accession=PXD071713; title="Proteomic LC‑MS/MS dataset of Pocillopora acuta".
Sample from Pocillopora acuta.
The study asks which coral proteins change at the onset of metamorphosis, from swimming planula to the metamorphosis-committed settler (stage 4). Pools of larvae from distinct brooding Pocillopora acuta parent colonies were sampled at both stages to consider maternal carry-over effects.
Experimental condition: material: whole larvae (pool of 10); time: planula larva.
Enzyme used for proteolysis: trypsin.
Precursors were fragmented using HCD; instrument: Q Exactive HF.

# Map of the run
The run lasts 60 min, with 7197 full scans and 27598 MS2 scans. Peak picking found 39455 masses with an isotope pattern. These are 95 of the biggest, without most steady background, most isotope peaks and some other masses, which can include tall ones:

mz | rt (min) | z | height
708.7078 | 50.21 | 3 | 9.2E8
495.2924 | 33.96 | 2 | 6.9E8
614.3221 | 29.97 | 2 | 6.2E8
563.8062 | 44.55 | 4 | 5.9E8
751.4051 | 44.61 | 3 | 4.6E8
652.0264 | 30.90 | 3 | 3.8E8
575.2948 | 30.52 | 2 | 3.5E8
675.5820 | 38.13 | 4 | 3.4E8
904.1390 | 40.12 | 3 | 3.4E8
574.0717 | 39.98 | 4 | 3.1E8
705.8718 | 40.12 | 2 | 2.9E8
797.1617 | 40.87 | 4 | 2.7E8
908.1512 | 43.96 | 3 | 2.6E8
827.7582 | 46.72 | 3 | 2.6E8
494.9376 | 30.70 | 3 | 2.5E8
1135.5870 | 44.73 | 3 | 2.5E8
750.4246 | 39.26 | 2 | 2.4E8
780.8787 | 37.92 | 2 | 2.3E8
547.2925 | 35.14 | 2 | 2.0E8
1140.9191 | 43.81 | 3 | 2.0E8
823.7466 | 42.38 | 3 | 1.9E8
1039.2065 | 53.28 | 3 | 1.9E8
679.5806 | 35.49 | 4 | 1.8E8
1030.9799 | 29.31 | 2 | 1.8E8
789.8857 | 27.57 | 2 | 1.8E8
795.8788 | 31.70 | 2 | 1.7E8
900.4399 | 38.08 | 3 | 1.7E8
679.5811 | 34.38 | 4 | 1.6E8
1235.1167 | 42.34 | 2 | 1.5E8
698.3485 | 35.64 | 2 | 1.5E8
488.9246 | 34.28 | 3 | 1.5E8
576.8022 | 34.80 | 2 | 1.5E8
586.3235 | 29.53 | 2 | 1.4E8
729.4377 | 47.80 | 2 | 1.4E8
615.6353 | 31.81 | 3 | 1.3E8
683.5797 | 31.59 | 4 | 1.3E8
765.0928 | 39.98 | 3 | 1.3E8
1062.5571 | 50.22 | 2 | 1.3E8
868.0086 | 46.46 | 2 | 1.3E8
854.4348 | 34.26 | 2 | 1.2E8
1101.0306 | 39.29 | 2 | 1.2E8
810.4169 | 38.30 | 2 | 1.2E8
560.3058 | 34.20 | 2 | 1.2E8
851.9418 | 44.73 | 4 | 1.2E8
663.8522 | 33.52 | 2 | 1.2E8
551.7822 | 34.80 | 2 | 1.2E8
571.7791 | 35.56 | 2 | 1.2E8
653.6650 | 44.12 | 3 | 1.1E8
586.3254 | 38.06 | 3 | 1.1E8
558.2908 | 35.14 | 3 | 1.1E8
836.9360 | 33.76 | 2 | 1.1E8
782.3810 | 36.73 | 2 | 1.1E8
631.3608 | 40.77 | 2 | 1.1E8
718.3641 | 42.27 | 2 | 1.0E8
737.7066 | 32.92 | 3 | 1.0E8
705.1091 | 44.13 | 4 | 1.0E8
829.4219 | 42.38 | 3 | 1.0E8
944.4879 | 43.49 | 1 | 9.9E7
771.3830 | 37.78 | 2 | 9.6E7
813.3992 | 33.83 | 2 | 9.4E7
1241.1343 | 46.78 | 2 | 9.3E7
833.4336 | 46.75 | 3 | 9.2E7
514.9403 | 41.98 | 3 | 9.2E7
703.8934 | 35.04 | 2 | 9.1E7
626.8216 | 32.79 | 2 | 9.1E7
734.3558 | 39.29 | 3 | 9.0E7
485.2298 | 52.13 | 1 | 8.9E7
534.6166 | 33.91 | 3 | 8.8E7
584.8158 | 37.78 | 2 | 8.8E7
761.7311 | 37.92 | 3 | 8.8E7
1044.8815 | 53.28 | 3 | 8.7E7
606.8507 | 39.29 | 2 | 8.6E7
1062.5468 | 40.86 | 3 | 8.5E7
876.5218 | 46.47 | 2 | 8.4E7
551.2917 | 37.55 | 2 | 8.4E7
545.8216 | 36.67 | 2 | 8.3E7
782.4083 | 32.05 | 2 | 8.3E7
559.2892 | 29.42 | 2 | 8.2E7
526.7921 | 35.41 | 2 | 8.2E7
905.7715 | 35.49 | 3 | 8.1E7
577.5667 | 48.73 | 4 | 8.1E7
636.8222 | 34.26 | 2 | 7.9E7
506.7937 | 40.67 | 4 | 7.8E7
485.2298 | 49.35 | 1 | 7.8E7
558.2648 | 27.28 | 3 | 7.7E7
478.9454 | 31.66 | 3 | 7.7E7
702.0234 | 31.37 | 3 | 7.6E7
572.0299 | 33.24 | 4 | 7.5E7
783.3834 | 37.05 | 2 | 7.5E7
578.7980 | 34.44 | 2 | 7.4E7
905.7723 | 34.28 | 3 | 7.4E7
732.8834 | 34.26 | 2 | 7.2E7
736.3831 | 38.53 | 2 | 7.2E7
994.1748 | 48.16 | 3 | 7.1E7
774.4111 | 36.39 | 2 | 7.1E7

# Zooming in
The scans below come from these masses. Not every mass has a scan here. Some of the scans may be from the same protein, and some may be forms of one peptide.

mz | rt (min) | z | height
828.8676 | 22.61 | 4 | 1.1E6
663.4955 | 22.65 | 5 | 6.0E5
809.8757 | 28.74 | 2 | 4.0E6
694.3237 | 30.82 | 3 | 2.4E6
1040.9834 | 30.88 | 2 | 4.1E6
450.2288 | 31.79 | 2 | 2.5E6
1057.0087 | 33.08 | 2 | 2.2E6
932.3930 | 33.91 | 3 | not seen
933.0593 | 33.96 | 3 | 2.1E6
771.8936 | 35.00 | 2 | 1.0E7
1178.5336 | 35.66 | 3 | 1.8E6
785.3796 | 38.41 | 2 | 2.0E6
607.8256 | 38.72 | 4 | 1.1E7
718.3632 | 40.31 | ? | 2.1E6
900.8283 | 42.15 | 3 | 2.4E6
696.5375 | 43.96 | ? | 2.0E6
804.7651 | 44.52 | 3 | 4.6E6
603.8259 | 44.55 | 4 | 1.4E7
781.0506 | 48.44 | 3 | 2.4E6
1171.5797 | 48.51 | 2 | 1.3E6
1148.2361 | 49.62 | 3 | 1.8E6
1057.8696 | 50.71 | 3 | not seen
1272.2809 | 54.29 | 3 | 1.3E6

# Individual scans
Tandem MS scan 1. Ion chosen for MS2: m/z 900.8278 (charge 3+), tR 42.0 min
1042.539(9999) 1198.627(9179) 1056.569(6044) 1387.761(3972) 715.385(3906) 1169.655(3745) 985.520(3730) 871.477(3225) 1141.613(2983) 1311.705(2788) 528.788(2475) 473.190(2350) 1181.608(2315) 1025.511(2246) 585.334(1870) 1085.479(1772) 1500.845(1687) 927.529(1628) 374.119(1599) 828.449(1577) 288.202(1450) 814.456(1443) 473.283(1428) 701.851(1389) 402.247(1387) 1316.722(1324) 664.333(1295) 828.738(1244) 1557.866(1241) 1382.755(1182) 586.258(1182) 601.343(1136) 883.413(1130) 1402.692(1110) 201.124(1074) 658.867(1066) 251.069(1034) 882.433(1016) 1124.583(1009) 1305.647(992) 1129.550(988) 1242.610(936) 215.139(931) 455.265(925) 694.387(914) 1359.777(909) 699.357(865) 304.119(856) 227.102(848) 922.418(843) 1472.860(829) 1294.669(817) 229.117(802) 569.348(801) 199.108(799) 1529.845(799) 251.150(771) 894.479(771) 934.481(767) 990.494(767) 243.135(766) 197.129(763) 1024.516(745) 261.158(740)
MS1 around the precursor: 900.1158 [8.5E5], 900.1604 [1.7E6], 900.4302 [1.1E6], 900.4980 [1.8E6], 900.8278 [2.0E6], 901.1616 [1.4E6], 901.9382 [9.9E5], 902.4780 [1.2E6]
Possible peptides:
  ARELVTGTVEIFAIGVGNGVNQANLR with an M+2 precursor (confidence 99%)
Protein: Sushi, von Willebrand factor type A, EGF and pentraxin domain-containing protein 1 (pdam_00004327, A0A3M6T8D1, Pocillopora damicornis)
Annotated peaks:
201.12 internal-VT
215.14 internal-EL-CO
229.12 internal-VE
243.14 internal-EL
261.16 internal-IF
288.20 y2
402.25 y3
455.27 b9-H2O(2+)
473.28 y4
528.79 b10(2+)
569.35 b5
585.33 b11(2+)
601.34 y5
658.87 b12(2+)
694.39 b13(2+)
715.39 y6
814.46 y7
871.48 y8
894.48 precursor-NH3(3+)
927.53 b9
985.52 y9
1025.51 y10-NH3
1042.54 y10
1056.57 b10
1124.58 y11-NH3
1141.61 y11
1169.66 b11
1181.61 y12-NH3
1198.63 y12
1311.71 y13
1316.72 b12
1382.76 y14
1387.76 b13
1472.86 a14
1500.85 b14
1557.87 b15

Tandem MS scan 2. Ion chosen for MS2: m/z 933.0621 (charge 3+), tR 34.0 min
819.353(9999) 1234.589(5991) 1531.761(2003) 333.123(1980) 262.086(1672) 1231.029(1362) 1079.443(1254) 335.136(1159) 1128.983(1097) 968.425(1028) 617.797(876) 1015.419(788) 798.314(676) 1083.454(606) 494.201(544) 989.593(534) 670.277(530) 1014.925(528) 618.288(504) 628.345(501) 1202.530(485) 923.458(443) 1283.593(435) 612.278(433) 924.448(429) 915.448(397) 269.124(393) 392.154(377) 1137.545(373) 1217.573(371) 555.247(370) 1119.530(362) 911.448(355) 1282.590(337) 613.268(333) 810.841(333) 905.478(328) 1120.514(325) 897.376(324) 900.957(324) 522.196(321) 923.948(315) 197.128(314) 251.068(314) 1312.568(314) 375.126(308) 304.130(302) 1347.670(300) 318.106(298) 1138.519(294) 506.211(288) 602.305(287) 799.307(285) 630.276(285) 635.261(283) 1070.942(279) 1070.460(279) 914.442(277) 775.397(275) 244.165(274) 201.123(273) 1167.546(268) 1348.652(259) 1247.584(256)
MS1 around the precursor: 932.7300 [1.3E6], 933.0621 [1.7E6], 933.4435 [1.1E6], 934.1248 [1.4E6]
Possible peptides:
  NGYGFVEFEDPRDADDAVYEC[Carbamidomethyl]NGR with an M+2 precursor (confidence 99%)
Protein: RRM domain-containing protein (pdam_00019263, A0A3M6URG7, Pocillopora damicornis)
Annotated peaks:
318.11 b3-NH3
335.14 b3
375.13 b4-NH3
392.15 b4
506.21 y4
522.20 b5-NH3
635.26 y5
670.28 internal-PRDADD
798.31 y6
810.84 y14-NH3(2+)
819.35 y14(2+)
897.38 y7
968.43 y8
1014.93 y17(2+)
1015.42 y17(2+) isotope
1070.94 y18-NH3(2+)
1079.44 y18(2+)
1083.45 y9
1128.98 y19(2+)
1202.53 y20(2+)
1231.03 y21(2+)
1312.57 y22(2+)

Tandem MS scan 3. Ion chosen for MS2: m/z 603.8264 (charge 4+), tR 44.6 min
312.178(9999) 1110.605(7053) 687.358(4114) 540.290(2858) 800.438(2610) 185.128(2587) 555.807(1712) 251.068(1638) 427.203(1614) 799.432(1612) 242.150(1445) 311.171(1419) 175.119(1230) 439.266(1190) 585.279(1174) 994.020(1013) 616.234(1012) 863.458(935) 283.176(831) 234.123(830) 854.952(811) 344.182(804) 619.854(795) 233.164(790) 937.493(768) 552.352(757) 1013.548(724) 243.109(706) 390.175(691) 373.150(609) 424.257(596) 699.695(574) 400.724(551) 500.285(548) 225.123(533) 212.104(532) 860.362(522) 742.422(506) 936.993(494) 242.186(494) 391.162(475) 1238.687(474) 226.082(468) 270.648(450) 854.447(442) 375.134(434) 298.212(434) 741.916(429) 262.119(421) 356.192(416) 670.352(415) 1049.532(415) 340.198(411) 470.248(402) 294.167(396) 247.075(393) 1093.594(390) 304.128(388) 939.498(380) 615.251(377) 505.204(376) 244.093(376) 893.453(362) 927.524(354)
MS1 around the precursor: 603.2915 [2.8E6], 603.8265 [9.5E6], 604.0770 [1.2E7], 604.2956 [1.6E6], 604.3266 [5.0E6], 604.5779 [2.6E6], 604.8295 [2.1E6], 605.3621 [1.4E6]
Possible peptides:
  LAIQNFQDMLKPGGVLFIDHR (confidence 99%)
Protein: Glycine N-methyltransferase (pdam_00022364, A0A3M6UJI5, Pocillopora damicornis)
Annotated peaks:
175.12 y1
185.13 b2
212.10 internal-PGG
234.12 internal-NF-CO
242.15 internal-IQ
242.19 internal-LK
243.11 internal-QN
244.09 internal-QD
247.08 internal-DM
262.12 internal-NF
270.65 y4(2+)
283.18 internal-KPG
294.17 y2-H2O
298.21 b3
311.17 internal-PGGV
312.18 y2
340.20 internal-KPGG
344.18 y5(2+)
356.19 internal-IQN
375.13 internal-QDM
390.18 internal-QNF
391.16 internal-FQD
400.72 y6(2+)
424.26 internal-PGGVL
427.20 y3
505.20 internal-NFQD
540.29 y4
555.81 y10(2+)
619.85 y11(2+)
670.35 b6-NH3
687.36 y5
741.92 y13(2+)
742.42 y13(2+) isotope
799.43 y14(2+)
800.44 y6
854.45 y15-H2O(2+)
854.95 b16-NH3(2+)
939.50 y8-NH3
994.02 y17(2+)
1013.55 y9
1049.53 y18-NH3(2+)
1110.61 y10

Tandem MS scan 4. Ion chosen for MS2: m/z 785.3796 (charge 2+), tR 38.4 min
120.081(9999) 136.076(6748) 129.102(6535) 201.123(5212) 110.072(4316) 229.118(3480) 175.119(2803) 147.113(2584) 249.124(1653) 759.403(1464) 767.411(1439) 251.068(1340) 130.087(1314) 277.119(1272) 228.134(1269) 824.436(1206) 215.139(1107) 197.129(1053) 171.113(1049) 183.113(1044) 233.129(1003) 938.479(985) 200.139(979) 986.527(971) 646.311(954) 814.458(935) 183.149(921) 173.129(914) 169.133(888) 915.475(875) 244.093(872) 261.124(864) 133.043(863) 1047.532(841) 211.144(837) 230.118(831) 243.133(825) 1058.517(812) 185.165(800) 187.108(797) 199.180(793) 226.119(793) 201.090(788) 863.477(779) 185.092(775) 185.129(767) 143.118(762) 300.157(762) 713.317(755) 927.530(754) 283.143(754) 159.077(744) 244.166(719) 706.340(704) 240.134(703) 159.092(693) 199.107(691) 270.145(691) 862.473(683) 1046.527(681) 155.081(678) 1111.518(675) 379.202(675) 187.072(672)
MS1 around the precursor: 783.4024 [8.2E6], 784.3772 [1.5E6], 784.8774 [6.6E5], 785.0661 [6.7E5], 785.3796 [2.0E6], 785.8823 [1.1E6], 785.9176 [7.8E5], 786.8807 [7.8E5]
Possible peptides:
  EFFC[Carbamidomethyl]NLLNDNGVK (confidence 90%)
Protein: Glycine N-methyltransferase (pdam_00022364, A0A3M6UJI5, Pocillopora damicornis)
Annotated peaks:
120.08 imm. F
129.10 y1-H2O
130.09 y1-NH3
133.04 imm. C(cam)
147.11 y1
249.12 a2
277.12 b2
646.31 y6
759.40 y7
986.53 y9

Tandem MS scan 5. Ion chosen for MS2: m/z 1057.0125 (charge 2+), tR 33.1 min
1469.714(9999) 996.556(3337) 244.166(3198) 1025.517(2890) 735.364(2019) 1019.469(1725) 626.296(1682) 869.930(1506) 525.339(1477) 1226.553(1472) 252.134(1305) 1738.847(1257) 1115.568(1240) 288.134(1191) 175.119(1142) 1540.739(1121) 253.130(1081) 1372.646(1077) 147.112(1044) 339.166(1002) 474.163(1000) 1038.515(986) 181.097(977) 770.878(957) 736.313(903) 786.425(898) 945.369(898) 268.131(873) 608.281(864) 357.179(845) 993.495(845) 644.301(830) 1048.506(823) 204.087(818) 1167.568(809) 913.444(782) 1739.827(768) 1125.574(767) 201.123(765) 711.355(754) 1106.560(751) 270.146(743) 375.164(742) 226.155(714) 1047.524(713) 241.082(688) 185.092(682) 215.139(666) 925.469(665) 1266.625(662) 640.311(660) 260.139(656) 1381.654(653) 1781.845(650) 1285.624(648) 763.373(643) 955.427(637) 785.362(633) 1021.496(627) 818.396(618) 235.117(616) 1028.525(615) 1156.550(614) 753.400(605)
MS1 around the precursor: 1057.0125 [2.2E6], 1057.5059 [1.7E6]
Possible peptides:
  TWSPTAPSC[Carbamidomethyl]EPITC[Carbamidomethyl]PALPK (confidence 99%)
Protein: Sushi, von Willebrand factor type A, EGF and pentraxin domain-containing protein 1 (pdam_00004327, A0A3M6T8D1, Pocillopora damicornis)
Annotated peaks:
147.11 y1
185.09 internal-SP
215.14 internal-IT
226.16 y2-H2O
244.17 y2
252.13 internal-PTA-H2O
260.14 a2
270.15 internal-PTA
288.13 b2
357.18 internal-SPTA
375.16 b3
474.16 internal-PSC[Carbamidomethyl]E
525.34 y5
626.30 b6-H2O
640.31 internal-PITC[Carbamidomethyl]PA
644.30 b6
735.36 y13(2+)
770.88 y14(2+)
786.43 y7
869.93 y16(2+)
913.44 y17(2+)
996.56 y9
1048.51 precursor-NH3(2+)
1285.62 y11
1372.65 y12
1469.71 y13
1540.74 y14
1738.85 y16

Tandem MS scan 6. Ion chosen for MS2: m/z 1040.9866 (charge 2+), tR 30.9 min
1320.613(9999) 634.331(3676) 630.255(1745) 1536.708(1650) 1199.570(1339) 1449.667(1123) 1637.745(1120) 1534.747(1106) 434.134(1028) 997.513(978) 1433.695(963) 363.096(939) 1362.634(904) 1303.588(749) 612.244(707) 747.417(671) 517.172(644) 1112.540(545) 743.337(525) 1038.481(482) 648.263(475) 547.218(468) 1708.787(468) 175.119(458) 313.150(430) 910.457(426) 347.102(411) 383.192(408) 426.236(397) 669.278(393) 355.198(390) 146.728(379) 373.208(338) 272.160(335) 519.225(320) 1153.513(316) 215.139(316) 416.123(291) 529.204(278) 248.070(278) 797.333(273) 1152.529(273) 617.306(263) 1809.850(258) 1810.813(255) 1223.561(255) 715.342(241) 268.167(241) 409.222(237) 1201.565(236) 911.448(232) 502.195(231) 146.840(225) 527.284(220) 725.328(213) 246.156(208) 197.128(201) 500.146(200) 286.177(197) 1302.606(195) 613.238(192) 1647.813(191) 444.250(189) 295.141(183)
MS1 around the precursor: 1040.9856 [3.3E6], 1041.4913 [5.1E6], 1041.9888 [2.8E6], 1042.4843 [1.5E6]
Possible peptides:
  SC[Carbamidomethyl]DALTIPANGALQGNC[Carbamidomethyl]YR (confidence 90%)
Protein: a variant or close relative of Sushi, von Willebrand factor type A, EGF and pentraxin domain-containing protein 1 (pdam_00004327, A0A3M6T8D1, Pocillopora damicornis)
Annotated peaks:
175.12 y1
197.13 internal-LT-H2O
215.14 internal-LT
248.07 b2
268.17 internal-ALT-H2O
286.18 internal-ALT
347.10 internal-C[Carbamidomethyl]DA
363.10 b3
416.12 b4-H2O
434.13 b4
519.23 a5
529.20 b5-H2O
547.22 b5
630.26 b6-H2O
648.26 b6
669.28 y5
743.34 b7-H2O
797.33 y6
1038.48 y9
1152.53 y10
1223.56 y11
1303.59 y12-NH3
1320.61 y12
1433.70 y13
1534.75 y14
1647.81 y15

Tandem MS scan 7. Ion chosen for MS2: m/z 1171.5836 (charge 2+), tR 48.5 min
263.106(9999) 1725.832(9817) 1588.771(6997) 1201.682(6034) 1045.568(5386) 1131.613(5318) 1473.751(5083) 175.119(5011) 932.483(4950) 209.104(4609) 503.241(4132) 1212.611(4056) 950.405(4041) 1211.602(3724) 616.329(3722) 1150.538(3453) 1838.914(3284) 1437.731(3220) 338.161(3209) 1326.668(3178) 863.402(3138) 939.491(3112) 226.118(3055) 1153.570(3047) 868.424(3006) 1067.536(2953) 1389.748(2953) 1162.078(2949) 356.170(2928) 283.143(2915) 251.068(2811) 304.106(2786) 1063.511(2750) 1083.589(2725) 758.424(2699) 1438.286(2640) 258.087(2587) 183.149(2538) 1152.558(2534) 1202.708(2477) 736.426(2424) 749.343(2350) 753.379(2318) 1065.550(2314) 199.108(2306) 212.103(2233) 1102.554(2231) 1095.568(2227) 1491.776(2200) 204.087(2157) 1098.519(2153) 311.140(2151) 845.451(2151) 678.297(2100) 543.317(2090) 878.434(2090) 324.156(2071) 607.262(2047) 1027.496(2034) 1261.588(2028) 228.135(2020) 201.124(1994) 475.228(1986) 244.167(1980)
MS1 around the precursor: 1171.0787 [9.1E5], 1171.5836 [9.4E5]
Possible peptides:
  HAFFLHDFNEFAELATYIR with an M+1 precursor (confidence 99%)
Protein: Sushi, von Willebrand factor type A, EGF and pentraxin domain-containing protein 1 (pdam_00004327, A0A3M6T8D1, Pocillopora damicornis)
Annotated peaks:
175.12 y1
209.10 b2
338.16 b3-H2O
356.17 b3
503.24 b4
616.33 b5
736.43 y6
753.38 b6
863.40 y14(2+)
868.42 b7
1027.50 b17(2+)
1083.59 y9
1102.55 y18(2+)
1162.08 precursor-H2O(2+)
1212.61 y10
1326.67 y11
1473.75 y12
1588.77 y13
1725.83 y14
1838.91 y15

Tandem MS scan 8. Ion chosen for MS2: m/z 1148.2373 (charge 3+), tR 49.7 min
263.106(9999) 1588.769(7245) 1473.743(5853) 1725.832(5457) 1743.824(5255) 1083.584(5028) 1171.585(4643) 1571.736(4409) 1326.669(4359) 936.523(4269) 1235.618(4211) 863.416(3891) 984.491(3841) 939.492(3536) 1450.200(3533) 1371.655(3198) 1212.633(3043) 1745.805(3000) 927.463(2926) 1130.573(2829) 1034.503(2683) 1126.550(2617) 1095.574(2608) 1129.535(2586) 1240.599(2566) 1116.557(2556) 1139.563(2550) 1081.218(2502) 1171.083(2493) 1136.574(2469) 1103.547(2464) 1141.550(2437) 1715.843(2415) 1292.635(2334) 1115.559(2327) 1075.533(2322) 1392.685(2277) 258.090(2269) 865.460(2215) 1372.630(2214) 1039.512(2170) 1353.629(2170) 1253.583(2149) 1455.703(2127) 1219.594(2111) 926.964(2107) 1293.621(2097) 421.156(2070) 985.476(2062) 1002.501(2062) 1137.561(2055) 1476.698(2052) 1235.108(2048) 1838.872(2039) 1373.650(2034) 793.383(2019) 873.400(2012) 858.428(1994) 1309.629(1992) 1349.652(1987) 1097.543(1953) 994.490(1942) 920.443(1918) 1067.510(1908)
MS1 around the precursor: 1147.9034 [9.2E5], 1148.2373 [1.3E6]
Possible peptides:
  SLVDQN[Deamidated]SIDKHAFFLHDFNEFAELATYIR with an M+1 precursor (confidence 85%)
Protein: Sushi, von Willebrand factor type A, EGF and pentraxin domain-containing protein 1 (pdam_00004327, A0A3M6T8D1, Pocillopora damicornis)
Annotated peaks:
793.38 b14-H2O(2+)
858.43 b8
863.42 y14(2+)
927.46 b16(2+)
936.52 y8
984.49 y16-H2O(2+)
1083.58 y9
1171.08 y19(2+)
1171.59 y19(2+) isotope
1212.63 y10
1235.11 y20(2+)
1235.62 y20(2+) isotope
1253.58 b21(2+)
1292.64 y21(2+)
1309.63 b12
1326.67 y11
1353.63 b23(2+)
1392.69 y23(2+)
1450.20 y24(2+)
1455.70 y12-H2O
1473.74 y12
1571.74 y26(2+)
1588.77 y13
1725.83 y14
1838.87 y15

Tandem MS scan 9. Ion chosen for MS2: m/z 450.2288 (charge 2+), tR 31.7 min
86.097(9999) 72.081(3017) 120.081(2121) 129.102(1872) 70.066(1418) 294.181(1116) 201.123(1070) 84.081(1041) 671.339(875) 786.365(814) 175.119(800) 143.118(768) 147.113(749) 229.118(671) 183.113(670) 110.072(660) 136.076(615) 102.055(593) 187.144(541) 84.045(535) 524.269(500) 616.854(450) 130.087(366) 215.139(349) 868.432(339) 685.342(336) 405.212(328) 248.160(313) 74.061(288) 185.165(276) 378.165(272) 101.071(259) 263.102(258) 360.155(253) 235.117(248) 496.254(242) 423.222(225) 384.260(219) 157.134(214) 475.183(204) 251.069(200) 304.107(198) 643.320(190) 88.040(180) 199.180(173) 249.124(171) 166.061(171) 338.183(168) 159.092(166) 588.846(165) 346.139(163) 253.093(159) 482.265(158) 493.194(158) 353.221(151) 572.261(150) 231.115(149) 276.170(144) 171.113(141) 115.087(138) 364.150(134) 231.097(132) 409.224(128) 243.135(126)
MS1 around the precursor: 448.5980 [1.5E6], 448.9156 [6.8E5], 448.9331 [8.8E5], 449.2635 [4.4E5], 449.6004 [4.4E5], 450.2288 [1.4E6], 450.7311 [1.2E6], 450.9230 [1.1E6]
Possible peptides:
  LDFTEFK (confidence 99%)
Protein: a variant or close relative of Sushi, von Willebrand factor type A, EGF and pentraxin domain-containing protein 1 (pdam_00004327, A0A3M6T8D1, Pocillopora damicornis)
Annotated peaks:
74.06 imm. T
84.05 imm. E-H2O
84.08 imm. K-NH3
86.10 imm. L/I
88.04 imm. D
102.06 imm. E
120.08 imm. F
129.10 y1-H2O
130.09 y1-NH3
147.11 y1
201.12 a2
229.12 b2
231.10 internal-TE
249.12 internal-FT
263.10 internal-DF
276.17 y2-H2O
294.18 y2
346.14 internal-DFT-H2O
360.16 internal-FTE-H2O
364.15 internal-DFT
378.17 internal-FTE
405.21 y3-H2O
423.22 y3
493.19 internal-DFTE
524.27 y4
671.34 y5
786.37 y6

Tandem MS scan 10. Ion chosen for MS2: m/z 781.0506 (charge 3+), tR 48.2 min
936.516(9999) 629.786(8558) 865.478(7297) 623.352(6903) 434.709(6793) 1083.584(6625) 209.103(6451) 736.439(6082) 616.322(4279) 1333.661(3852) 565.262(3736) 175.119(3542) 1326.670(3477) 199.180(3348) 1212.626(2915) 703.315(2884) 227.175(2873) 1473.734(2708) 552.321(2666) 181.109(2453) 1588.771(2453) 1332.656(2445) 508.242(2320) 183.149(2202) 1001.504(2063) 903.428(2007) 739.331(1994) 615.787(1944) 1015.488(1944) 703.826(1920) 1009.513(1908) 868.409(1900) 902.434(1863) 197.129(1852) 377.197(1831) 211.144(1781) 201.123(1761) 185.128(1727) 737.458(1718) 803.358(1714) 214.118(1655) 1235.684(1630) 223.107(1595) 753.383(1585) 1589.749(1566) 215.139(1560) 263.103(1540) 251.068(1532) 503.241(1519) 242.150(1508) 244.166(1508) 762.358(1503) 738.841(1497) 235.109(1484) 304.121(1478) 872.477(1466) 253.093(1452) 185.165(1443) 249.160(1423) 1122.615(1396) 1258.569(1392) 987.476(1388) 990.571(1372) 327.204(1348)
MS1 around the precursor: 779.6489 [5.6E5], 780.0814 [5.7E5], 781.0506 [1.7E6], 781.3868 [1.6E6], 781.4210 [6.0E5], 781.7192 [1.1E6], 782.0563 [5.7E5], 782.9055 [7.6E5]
Possible peptides:
  HAFFLHDFNEFAELATYIR (confidence 99%)
Protein: Sushi, von Willebrand factor type A, EGF and pentraxin domain-containing protein 1 (pdam_00004327, A0A3M6T8D1, Pocillopora damicornis)
Annotated peaks:
175.12 y1
181.11 a2
185.13 internal-LA
209.10 b2
235.11 internal-DF-CO
253.09 internal-HD
263.10 internal-DF
377.20 b6(2+)
434.71 b7(2+)
503.24 b4
508.24 b8(2+)
552.32 y4
565.26 b9(2+)
616.32 b5
623.35 y5
629.79 b10(2+)
703.32 b11(2+)
736.44 y6
738.84 b12(2+)
753.38 b6
803.36 b13(2+)
865.48 y7
868.41 b7
936.52 y8
1015.49 b8
1083.58 y9
1212.63 y10
1258.57 b10
1326.67 y11
1473.73 y12
1588.77 y13

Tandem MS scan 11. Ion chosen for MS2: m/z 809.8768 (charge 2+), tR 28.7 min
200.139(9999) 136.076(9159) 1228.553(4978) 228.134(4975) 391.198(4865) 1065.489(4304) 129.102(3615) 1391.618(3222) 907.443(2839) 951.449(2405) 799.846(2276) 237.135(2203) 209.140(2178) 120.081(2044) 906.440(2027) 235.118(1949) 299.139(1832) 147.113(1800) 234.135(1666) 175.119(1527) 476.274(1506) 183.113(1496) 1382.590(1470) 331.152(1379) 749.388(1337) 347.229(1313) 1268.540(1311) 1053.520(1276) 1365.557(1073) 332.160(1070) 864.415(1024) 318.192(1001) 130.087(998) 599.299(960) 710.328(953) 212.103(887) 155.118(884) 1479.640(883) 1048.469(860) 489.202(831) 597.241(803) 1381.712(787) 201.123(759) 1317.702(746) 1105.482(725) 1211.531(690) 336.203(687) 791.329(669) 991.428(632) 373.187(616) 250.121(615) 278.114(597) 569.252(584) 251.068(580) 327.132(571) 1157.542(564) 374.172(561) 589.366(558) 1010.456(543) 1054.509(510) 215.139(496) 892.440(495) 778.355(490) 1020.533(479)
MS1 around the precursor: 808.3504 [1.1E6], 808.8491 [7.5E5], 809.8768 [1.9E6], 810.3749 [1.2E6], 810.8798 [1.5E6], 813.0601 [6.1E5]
Possible peptides:
  NLYYNSDC[Carbamidomethyl]IESIK (confidence 99%)
Protein: Glycine N-methyltransferase (pdam_00022364, A0A3M6UJI5, Pocillopora damicornis)
Annotated peaks:
129.10 y1-H2O
130.09 y1-NH3
136.08 imm. Y
147.11 y1
183.11 internal-SI-H2O
200.14 a2
201.12 internal-SI
228.13 b2
250.12 internal-YN-CO
278.11 internal-YN
299.14 internal-YY-CO
327.13 internal-YY
347.23 y3
373.19 b3-H2O
374.17 b3-NH3
391.20 b3
476.27 y4
749.39 y6
864.42 y7
951.45 y8
1048.47 y9-NH3
1065.49 y9
1211.53 y10-NH3
1228.55 y10
1391.62 y11

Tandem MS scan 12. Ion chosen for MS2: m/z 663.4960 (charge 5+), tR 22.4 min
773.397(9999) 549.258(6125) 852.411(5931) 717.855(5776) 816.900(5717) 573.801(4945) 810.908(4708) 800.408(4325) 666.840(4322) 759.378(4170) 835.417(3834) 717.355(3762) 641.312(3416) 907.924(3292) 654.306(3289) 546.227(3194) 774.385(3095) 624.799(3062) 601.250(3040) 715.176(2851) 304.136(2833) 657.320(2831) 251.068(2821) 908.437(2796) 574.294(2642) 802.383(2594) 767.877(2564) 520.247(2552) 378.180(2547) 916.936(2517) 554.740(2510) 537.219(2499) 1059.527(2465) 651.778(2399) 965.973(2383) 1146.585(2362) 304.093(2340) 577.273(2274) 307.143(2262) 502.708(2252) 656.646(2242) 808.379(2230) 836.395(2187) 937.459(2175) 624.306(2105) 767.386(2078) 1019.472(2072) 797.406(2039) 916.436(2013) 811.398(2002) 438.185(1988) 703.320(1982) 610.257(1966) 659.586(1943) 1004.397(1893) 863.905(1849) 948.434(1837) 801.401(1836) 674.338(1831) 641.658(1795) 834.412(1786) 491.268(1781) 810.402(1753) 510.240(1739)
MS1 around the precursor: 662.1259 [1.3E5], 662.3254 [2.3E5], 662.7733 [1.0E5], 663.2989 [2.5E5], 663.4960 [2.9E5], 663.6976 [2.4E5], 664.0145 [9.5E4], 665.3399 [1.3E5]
Possible peptides:
  ADHHLEGDESQTC[Carbamidomethyl]QADGQWSGTKPVC[Carbamidomethyl]LER with an M+2 precursor (confidence 85%)
Protein: Sushi, von Willebrand factor type A, EGF and pentraxin domain-containing protein 1 (pdam_00004327, A0A3M6T8D1, Pocillopora damicornis)
Annotated peaks:
438.19 b8(2+)
502.71 b9(2+)
537.22 b10-H2O(2+)
546.23 b10(2+)
573.80 y10(2+)
577.27 y4
601.25 b11-H2O(2+)
610.26 b11(2+)
651.78 b12-H2O(2+)
666.84 y11(2+)
703.32 b6
759.38 y13(2+)
773.40 y6
808.38 y14-NH3(2+)
816.90 y14(2+)
852.41 y15(2+)
907.92 y16-NH3(2+)
916.44 y16(2+)
916.94 y16(2+) isotope
1004.40 b9
1146.59 y10

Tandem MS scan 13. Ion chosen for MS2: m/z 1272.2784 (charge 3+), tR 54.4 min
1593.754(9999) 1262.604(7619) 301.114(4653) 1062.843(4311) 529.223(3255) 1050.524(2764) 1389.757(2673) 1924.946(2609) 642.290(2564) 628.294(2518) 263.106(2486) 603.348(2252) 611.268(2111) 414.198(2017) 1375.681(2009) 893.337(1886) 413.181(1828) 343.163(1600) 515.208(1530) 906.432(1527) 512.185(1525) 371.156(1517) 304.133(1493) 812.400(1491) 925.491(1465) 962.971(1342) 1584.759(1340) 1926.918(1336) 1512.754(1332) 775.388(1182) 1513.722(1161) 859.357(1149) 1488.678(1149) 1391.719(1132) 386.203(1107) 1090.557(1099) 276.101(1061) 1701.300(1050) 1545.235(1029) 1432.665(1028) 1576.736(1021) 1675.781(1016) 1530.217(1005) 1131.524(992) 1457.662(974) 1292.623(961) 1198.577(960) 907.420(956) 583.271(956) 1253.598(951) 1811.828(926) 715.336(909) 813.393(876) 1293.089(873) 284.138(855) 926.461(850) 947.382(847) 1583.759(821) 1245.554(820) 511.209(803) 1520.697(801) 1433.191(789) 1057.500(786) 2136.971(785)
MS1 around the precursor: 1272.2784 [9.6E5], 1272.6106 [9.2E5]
Possible peptides:
  DANIDVPPQGFDAVIC[Carbamidomethyl]LGNSFAHLPDFQGDLTNQK with an M+1 precursor (confidence 90%)
Protein: Glycine N-methyltransferase (pdam_00022364, A0A3M6UJI5, Pocillopora damicornis)
Annotated peaks:
301.11 b3
343.16 internal-NID
386.20 a4
414.20 b4
511.21 b5-H2O
529.22 b5
583.27 y10(2+)
603.35 y5
611.27 b6-NH3
628.29 b6
642.29 internal-PPQGFD
775.39 y7
1050.52 y9
1131.52 y20(2+)
1245.55 y11-NH3
1262.60 y11
1375.68 y12
1432.67 y26(2+)
1512.75 y13
1545.24 y28(2+)
1583.76 y14
1584.76 y29-H2O(2+)
1593.75 y29(2+)

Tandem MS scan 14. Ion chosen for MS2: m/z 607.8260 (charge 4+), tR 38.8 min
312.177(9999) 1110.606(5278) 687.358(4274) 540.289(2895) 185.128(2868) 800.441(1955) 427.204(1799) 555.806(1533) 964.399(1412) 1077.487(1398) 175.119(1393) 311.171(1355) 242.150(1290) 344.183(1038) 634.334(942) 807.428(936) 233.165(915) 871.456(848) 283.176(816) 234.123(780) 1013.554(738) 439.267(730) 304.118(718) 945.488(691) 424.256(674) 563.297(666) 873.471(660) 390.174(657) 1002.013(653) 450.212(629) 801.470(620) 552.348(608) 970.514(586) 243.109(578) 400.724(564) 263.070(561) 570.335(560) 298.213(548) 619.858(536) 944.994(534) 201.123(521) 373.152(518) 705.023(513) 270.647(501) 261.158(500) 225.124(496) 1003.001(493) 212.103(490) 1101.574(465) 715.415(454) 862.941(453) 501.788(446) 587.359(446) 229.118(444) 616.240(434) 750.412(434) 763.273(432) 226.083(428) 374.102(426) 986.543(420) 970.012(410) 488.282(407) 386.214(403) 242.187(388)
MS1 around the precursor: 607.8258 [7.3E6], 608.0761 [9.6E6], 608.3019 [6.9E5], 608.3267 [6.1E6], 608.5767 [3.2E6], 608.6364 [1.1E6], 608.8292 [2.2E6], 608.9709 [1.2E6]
Compared with scan 3, the neutral mass is about 16.00 Da heavier. Shared peaks include scan 3's y5, y5(2+), y6, y6(2+), y9, y10, y10(2+) and y11(2+). Moved by the same mass, divided by the ion's charge: that scan's y14(2+) to 807.43, y17(2+) to 1002.01.
Possible peptides:
  LAIQNFQDM[Oxidation]LKPGGVLFIDHR (confidence 99%)
Protein: Glycine N-methyltransferase (pdam_00022364, A0A3M6UJI5, Pocillopora damicornis)
Annotated peaks:
175.12 y1
185.13 b2
201.12 internal-ID-CO
212.10 internal-PGG
229.12 internal-ID
233.17 internal-LF-CO
242.15 internal-IQ
242.19 internal-LK
243.11 internal-QN
261.16 internal-LF
263.07 internal-DM[Oxidation]
270.65 y4(2+)
283.18 internal-KPG
298.21 b3
311.17 internal-PGGV
312.18 y2
344.18 y5(2+)
390.17 internal-QNF
400.72 y6(2+)
424.26 internal-PGGVL
427.20 y3
540.29 y4
555.81 y10(2+)
619.86 y11(2+)
687.36 y5
800.44 y6
807.43 y14(2+)
944.99 b17(2+)
945.49 b17(2+) isotope
970.01 y17-CH4SO(2+)
970.51 y17-CH4SO(2+) isotope
1002.01 y17(2+)
1013.55 y9
1110.61 y10

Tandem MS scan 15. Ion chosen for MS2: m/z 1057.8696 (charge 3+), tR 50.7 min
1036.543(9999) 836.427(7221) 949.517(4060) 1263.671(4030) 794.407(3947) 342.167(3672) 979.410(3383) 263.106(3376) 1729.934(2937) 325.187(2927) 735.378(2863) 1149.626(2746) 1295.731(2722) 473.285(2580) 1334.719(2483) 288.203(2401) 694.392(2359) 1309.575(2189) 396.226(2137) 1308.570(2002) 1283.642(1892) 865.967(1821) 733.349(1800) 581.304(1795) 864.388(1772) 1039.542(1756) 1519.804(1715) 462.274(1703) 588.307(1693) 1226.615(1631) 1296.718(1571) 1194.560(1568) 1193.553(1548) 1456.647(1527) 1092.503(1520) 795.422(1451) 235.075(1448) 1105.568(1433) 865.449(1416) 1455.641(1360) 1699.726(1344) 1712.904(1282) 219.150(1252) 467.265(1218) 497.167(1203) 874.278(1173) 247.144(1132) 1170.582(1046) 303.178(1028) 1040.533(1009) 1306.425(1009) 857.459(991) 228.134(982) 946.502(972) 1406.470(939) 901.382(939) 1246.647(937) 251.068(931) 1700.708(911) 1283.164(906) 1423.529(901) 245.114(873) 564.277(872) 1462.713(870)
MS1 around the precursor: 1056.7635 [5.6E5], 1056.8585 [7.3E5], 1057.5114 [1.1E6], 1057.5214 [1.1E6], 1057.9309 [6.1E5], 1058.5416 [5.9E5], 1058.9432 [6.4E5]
Possible peptides:
  FVMNLLNEMSVGMQANRVEVIPFGTSASK with an M+2 precursor (confidence 50%)
  FVMN[Deamidated]LLNEMSVGMQANRVEVIPFGTSASK with an M+1 precursor (confidence 5%)
The 1 Da shift has two readings: isotope or deamidation.
Protein: Sushi, von Willebrand factor type A, EGF and pentraxin domain-containing protein 1 (pdam_00004327, A0A3M6T8D1, Pocillopora damicornis), if the peptide is right
Annotated peaks (top candidate):
219.15 a2
247.14 b2
794.41 y8
946.50 y18(2+)
1039.54 y20(2+)
1092.50 b9
1226.62 y23(2+)
1283.16 y24(2+)

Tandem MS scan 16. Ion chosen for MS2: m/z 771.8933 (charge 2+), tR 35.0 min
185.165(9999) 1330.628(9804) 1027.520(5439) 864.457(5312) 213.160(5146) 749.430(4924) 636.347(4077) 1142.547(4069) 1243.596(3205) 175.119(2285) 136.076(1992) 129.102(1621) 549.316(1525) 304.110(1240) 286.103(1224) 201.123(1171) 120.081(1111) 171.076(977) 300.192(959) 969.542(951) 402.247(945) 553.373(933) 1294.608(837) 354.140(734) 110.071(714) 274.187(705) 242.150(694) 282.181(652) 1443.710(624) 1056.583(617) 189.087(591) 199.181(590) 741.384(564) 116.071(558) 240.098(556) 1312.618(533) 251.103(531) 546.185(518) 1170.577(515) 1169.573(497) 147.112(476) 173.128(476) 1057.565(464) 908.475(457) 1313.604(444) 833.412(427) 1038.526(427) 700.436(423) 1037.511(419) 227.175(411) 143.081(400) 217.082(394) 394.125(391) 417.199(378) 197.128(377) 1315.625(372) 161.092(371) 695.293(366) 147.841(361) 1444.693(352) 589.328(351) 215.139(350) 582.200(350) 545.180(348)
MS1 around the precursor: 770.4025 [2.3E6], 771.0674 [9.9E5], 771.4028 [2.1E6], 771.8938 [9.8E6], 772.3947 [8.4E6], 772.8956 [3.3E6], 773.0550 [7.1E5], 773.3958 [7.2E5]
Possible peptides:
  VLSTDYDLSFQVR (confidence 99%)
Protein: Sushi, von Willebrand factor type A, EGF and pentraxin domain-containing protein 1 (pdam_00004327, A0A3M6T8D1, Pocillopora damicornis)
Annotated peaks:
120.08 imm. F
136.08 imm. Y
161.09 internal-ST-CO
171.08 internal-ST-H2O
173.13 internal-LS-CO
175.12 y1
185.17 a2
189.09 internal-ST
201.12 internal-LS
213.16 b2
217.08 internal-TD
274.19 y2
282.18 b3-H2O
300.19 b3
394.13 internal-DYD
402.25 y3
417.20 internal-LSTD
549.32 y4
636.35 y5
749.43 y6
864.46 y7
1027.52 y8
1142.55 y9
1243.60 y10
1312.62 y11-H2O
1313.60 y11-NH3
1330.63 y11
1443.71 y12

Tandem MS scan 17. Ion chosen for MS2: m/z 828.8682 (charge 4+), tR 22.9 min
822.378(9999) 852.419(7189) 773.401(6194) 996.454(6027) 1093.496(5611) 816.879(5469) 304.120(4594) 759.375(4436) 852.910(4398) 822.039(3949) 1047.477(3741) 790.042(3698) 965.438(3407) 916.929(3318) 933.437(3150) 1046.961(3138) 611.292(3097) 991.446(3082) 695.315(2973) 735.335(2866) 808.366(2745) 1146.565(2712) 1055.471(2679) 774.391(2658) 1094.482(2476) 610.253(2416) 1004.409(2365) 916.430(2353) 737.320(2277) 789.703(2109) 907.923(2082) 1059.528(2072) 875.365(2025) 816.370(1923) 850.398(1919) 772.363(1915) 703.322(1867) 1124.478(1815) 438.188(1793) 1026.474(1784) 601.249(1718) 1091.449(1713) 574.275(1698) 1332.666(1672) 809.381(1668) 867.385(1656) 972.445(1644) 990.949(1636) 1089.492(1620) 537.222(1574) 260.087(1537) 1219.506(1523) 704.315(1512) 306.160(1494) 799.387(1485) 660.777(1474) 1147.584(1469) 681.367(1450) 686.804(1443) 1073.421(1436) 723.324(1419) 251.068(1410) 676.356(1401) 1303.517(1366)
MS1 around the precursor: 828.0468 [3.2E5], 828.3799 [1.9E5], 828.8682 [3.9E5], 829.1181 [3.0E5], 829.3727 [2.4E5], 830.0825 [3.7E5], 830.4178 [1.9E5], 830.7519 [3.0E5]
Possible peptides:
  ADHHLEGDESQTC[Carbamidomethyl]QADGQWSGTKPVC[Carbamidomethyl]LER with an M+1 precursor (confidence 95%)
Protein: Sushi, von Willebrand factor type A, EGF and pentraxin domain-containing protein 1 (pdam_00004327, A0A3M6T8D1, Pocillopora damicornis)
Annotated peaks:
438.19 b8(2+)
537.22 b10-H2O(2+)
574.28 b5
601.25 b11-H2O(2+)
610.25 b11(2+)
611.29 y16(3+)
660.78 b12(2+)
676.36 y5
703.32 b6
759.38 y13(2+)
773.40 y6
808.37 y14-NH3(2+)
816.88 y14(2+)
852.42 y15(2+)
875.37 b8
907.92 y16-NH3(2+)
916.43 y16(2+)
916.93 y16(2+) isotope
996.45 y17(2+)
1004.41 b9
1046.96 y18(2+)
1073.42 b10-H2O
1091.45 b10
1219.51 b11
1303.52 b12-NH3
1332.67 y11

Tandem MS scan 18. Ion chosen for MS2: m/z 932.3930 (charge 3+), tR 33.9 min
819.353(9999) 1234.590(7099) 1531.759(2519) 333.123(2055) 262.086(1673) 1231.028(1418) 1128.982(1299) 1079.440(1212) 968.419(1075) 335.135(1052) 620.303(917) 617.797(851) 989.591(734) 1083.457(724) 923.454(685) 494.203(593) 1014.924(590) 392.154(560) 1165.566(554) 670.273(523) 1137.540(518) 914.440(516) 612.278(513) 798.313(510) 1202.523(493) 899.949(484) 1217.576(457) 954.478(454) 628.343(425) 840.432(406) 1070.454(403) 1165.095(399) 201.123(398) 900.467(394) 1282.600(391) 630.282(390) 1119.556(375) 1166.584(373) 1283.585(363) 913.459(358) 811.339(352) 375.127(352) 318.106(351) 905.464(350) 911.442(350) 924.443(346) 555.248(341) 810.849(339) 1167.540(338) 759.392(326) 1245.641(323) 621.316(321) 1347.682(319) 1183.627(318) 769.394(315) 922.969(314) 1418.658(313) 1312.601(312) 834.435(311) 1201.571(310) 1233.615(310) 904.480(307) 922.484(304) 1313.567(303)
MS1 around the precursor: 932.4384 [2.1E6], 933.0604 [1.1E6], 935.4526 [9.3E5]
Possible peptides:
  NGYGFVEFEDPRDADDAVYEC[Carbamidomethyl]NGR (confidence 90%)
Protein: RRM domain-containing protein (pdam_00019263, A0A3M6URG7, Pocillopora damicornis)
Annotated peaks:
318.11 b3-NH3
335.14 b3
375.13 b4-NH3
392.15 b4
798.31 y6
810.85 y14-NH3(2+)
819.35 y14(2+)
968.42 y8
1014.92 y17(2+)
1070.45 y18-H2O(2+)
1079.44 y18(2+)
1083.46 y9
1128.98 y19(2+)
1202.52 y20(2+)
1231.03 y21(2+)
Probably mixed in: M[Oxidation]NAPSIPPENFTC[Carbamidomethyl]LTR, charge 2, m/z 932.45; its peaks: b2 262.09, b3 333.12, y7 911.44, y9 1137.54, y10 1234.59, y11 1347.68, y13 1531.76

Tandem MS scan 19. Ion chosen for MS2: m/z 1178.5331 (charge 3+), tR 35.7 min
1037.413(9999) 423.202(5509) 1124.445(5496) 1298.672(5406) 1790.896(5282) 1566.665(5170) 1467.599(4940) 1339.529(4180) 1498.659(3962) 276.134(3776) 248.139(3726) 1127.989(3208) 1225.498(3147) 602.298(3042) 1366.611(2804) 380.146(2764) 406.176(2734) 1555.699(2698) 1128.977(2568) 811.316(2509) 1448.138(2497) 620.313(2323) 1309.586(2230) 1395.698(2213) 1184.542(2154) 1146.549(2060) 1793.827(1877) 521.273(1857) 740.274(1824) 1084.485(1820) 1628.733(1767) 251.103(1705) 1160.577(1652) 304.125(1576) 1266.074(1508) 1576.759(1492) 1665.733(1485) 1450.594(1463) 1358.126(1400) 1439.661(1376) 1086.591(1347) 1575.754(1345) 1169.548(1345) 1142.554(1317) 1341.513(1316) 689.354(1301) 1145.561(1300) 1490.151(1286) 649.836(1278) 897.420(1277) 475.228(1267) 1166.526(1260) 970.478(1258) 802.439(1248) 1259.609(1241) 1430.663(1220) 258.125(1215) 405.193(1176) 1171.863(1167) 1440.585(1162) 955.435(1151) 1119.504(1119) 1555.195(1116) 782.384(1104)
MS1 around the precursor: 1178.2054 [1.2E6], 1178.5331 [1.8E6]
Possible peptides:
  QFFLTYNSYISGSDDKVVQNTSPEAC[Carbamidomethyl]ASSC[Carbamidomethyl]R with an M+2 precursor (confidence 99%)
Protein: Sushi, von Willebrand factor type A, EGF and pentraxin domain-containing protein 1 (pdam_00004327, A0A3M6T8D1, Pocillopora damicornis)
Annotated peaks:
248.14 a2
251.10 internal-SY
258.13 b2-H2O
276.13 b2
405.19 b3-H2O
406.18 b3-NH3
423.20 b3
620.31 b5-NH3
740.27 y6
782.38 b6-H2O
811.32 y7
897.42 y16(2+)
1037.41 y9
1084.49 y20(2+)
1124.45 y10
1127.99 y21(2+)
1171.86 precursor-H2O(3+)
1184.54 y22(2+)
1225.50 y11
1259.61 b10-H2O
1266.07 y23(2+)
1309.59 y24(2+)
1339.53 y12
1366.61 y25(2+)
1448.14 y26(2+)
1467.60 y13
1490.15 y27-NH3(2+)
1498.66 y27(2+)
1555.20 y28(2+)
1555.70 b28(2+)
1566.67 y14
1628.73 y29(2+)
1665.73 y15
1793.83 y16

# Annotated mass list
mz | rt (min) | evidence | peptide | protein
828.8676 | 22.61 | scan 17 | ADHHLEGDESQTC[Carbamidomethyl]QADGQWSGTKPVC[Carbamidomethyl]LER with an M+1 precursor | Sushi, von Willebrand factor type A, EGF and pentraxin domain-containing protein 1 (A0A3M6T8D1)
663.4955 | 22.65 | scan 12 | ADHHLEGDESQTC[Carbamidomethyl]QADGQWSGTKPVC[Carbamidomethyl]LER with an M+2 precursor | Sushi, von Willebrand factor type A, EGF and pentraxin domain-containing protein 1 (A0A3M6T8D1)
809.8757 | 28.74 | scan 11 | NLYYNSDC[Carbamidomethyl]IESIK | Glycine N-methyltransferase (A0A3M6UJI5)
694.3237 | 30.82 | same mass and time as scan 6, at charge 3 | SC[Carbamidomethyl]DALTIPANGALQGNC[Carbamidomethyl]YR | a variant or close relative of Sushi, von Willebrand factor type A, EGF and pentraxin domain-containing protein 1 (A0A3M6T8D1)
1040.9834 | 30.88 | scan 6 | SC[Carbamidomethyl]DALTIPANGALQGNC[Carbamidomethyl]YR | a variant or close relative of Sushi, von Willebrand factor type A, EGF and pentraxin domain-containing protein 1 (A0A3M6T8D1)
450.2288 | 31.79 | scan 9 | LDFTEFK | a variant or close relative of Sushi, von Willebrand factor type A, EGF and pentraxin domain-containing protein 1 (A0A3M6T8D1)
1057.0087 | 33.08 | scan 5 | TWSPTAPSC[Carbamidomethyl]EPITC[Carbamidomethyl]PALPK | Sushi, von Willebrand factor type A, EGF and pentraxin domain-containing protein 1 (A0A3M6T8D1)
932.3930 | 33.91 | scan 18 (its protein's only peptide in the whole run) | NGYGFVEFEDPRDADDAVYEC[Carbamidomethyl]NGR | RRM domain-containing protein (A0A3M6URG7) (rests on one peptide)
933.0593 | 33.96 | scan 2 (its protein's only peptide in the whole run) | NGYGFVEFEDPRDADDAVYEC[Carbamidomethyl]NGR with an M+2 precursor | RRM domain-containing protein (A0A3M6URG7) (rests on one peptide)
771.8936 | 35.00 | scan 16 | VLSTDYDLSFQVR | Sushi, von Willebrand factor type A, EGF and pentraxin domain-containing protein 1 (A0A3M6T8D1)
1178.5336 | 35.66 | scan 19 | QFFLTYNSYISGSDDKVVQNTSPEAC[Carbamidomethyl]ASSC[Carbamidomethyl]R with an M+2 precursor | Sushi, von Willebrand factor type A, EGF and pentraxin domain-containing protein 1 (A0A3M6T8D1)
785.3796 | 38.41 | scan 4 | EFFC[Carbamidomethyl]NLLNDNGVK | Glycine N-methyltransferase (A0A3M6UJI5)
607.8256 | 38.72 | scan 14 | LAIQNFQDM[Oxidation]LKPGGVLFIDHR | Glycine N-methyltransferase (A0A3M6UJI5)
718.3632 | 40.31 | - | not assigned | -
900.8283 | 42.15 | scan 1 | ARELVTGTVEIFAIGVGNGVNQANLR with an M+2 precursor | Sushi, von Willebrand factor type A, EGF and pentraxin domain-containing protein 1 (A0A3M6T8D1)
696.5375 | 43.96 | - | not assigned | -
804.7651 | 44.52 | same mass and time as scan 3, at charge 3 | LAIQNFQDMLKPGGVLFIDHR | Glycine N-methyltransferase (A0A3M6UJI5)
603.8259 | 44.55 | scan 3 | LAIQNFQDMLKPGGVLFIDHR | Glycine N-methyltransferase (A0A3M6UJI5)
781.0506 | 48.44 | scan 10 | HAFFLHDFNEFAELATYIR | Sushi, von Willebrand factor type A, EGF and pentraxin domain-containing protein 1 (A0A3M6T8D1)
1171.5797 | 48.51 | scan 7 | HAFFLHDFNEFAELATYIR with an M+1 precursor | Sushi, von Willebrand factor type A, EGF and pentraxin domain-containing protein 1 (A0A3M6T8D1)
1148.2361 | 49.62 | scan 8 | SLVDQN[Deamidated]SIDKHAFFLHDFNEFAELATYIR with an M+1 precursor | Sushi, von Willebrand factor type A, EGF and pentraxin domain-containing protein 1 (A0A3M6T8D1)
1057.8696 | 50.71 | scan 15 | FVMNLLNEMSVGMQANRVEVIPFGTSASK with an M+2 precursor (uncertain) | Sushi, von Willebrand factor type A, EGF and pentraxin domain-containing protein 1 (A0A3M6T8D1), if the peptide is right
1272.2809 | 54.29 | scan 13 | DANIDVPPQGFDAVIC[Carbamidomethyl]LGNSFAHLPDFQGDLTNQK with an M+1 precursor | Glycine N-methyltransferase (A0A3M6UJI5)

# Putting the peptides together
- Scans 1, 5, 6, 7, 8, 9, 10, 12, 16, 17 and 19: 9 peptides of Sushi, von Willebrand factor type A, EGF and pentraxin domain-containing protein 1 (pdam_00004327, A0A3M6T8D1, Pocillopora damicornis) or of its close relatives. Scan 15 may belong here too.
- Scans 3, 4, 11, 13 and 14: 4 peptides of Glycine N-methyltransferase (pdam_00022364, A0A3M6UJI5, Pocillopora damicornis). These scans cover residues 47-59, 123-178 and 193-205 of its 317 residues.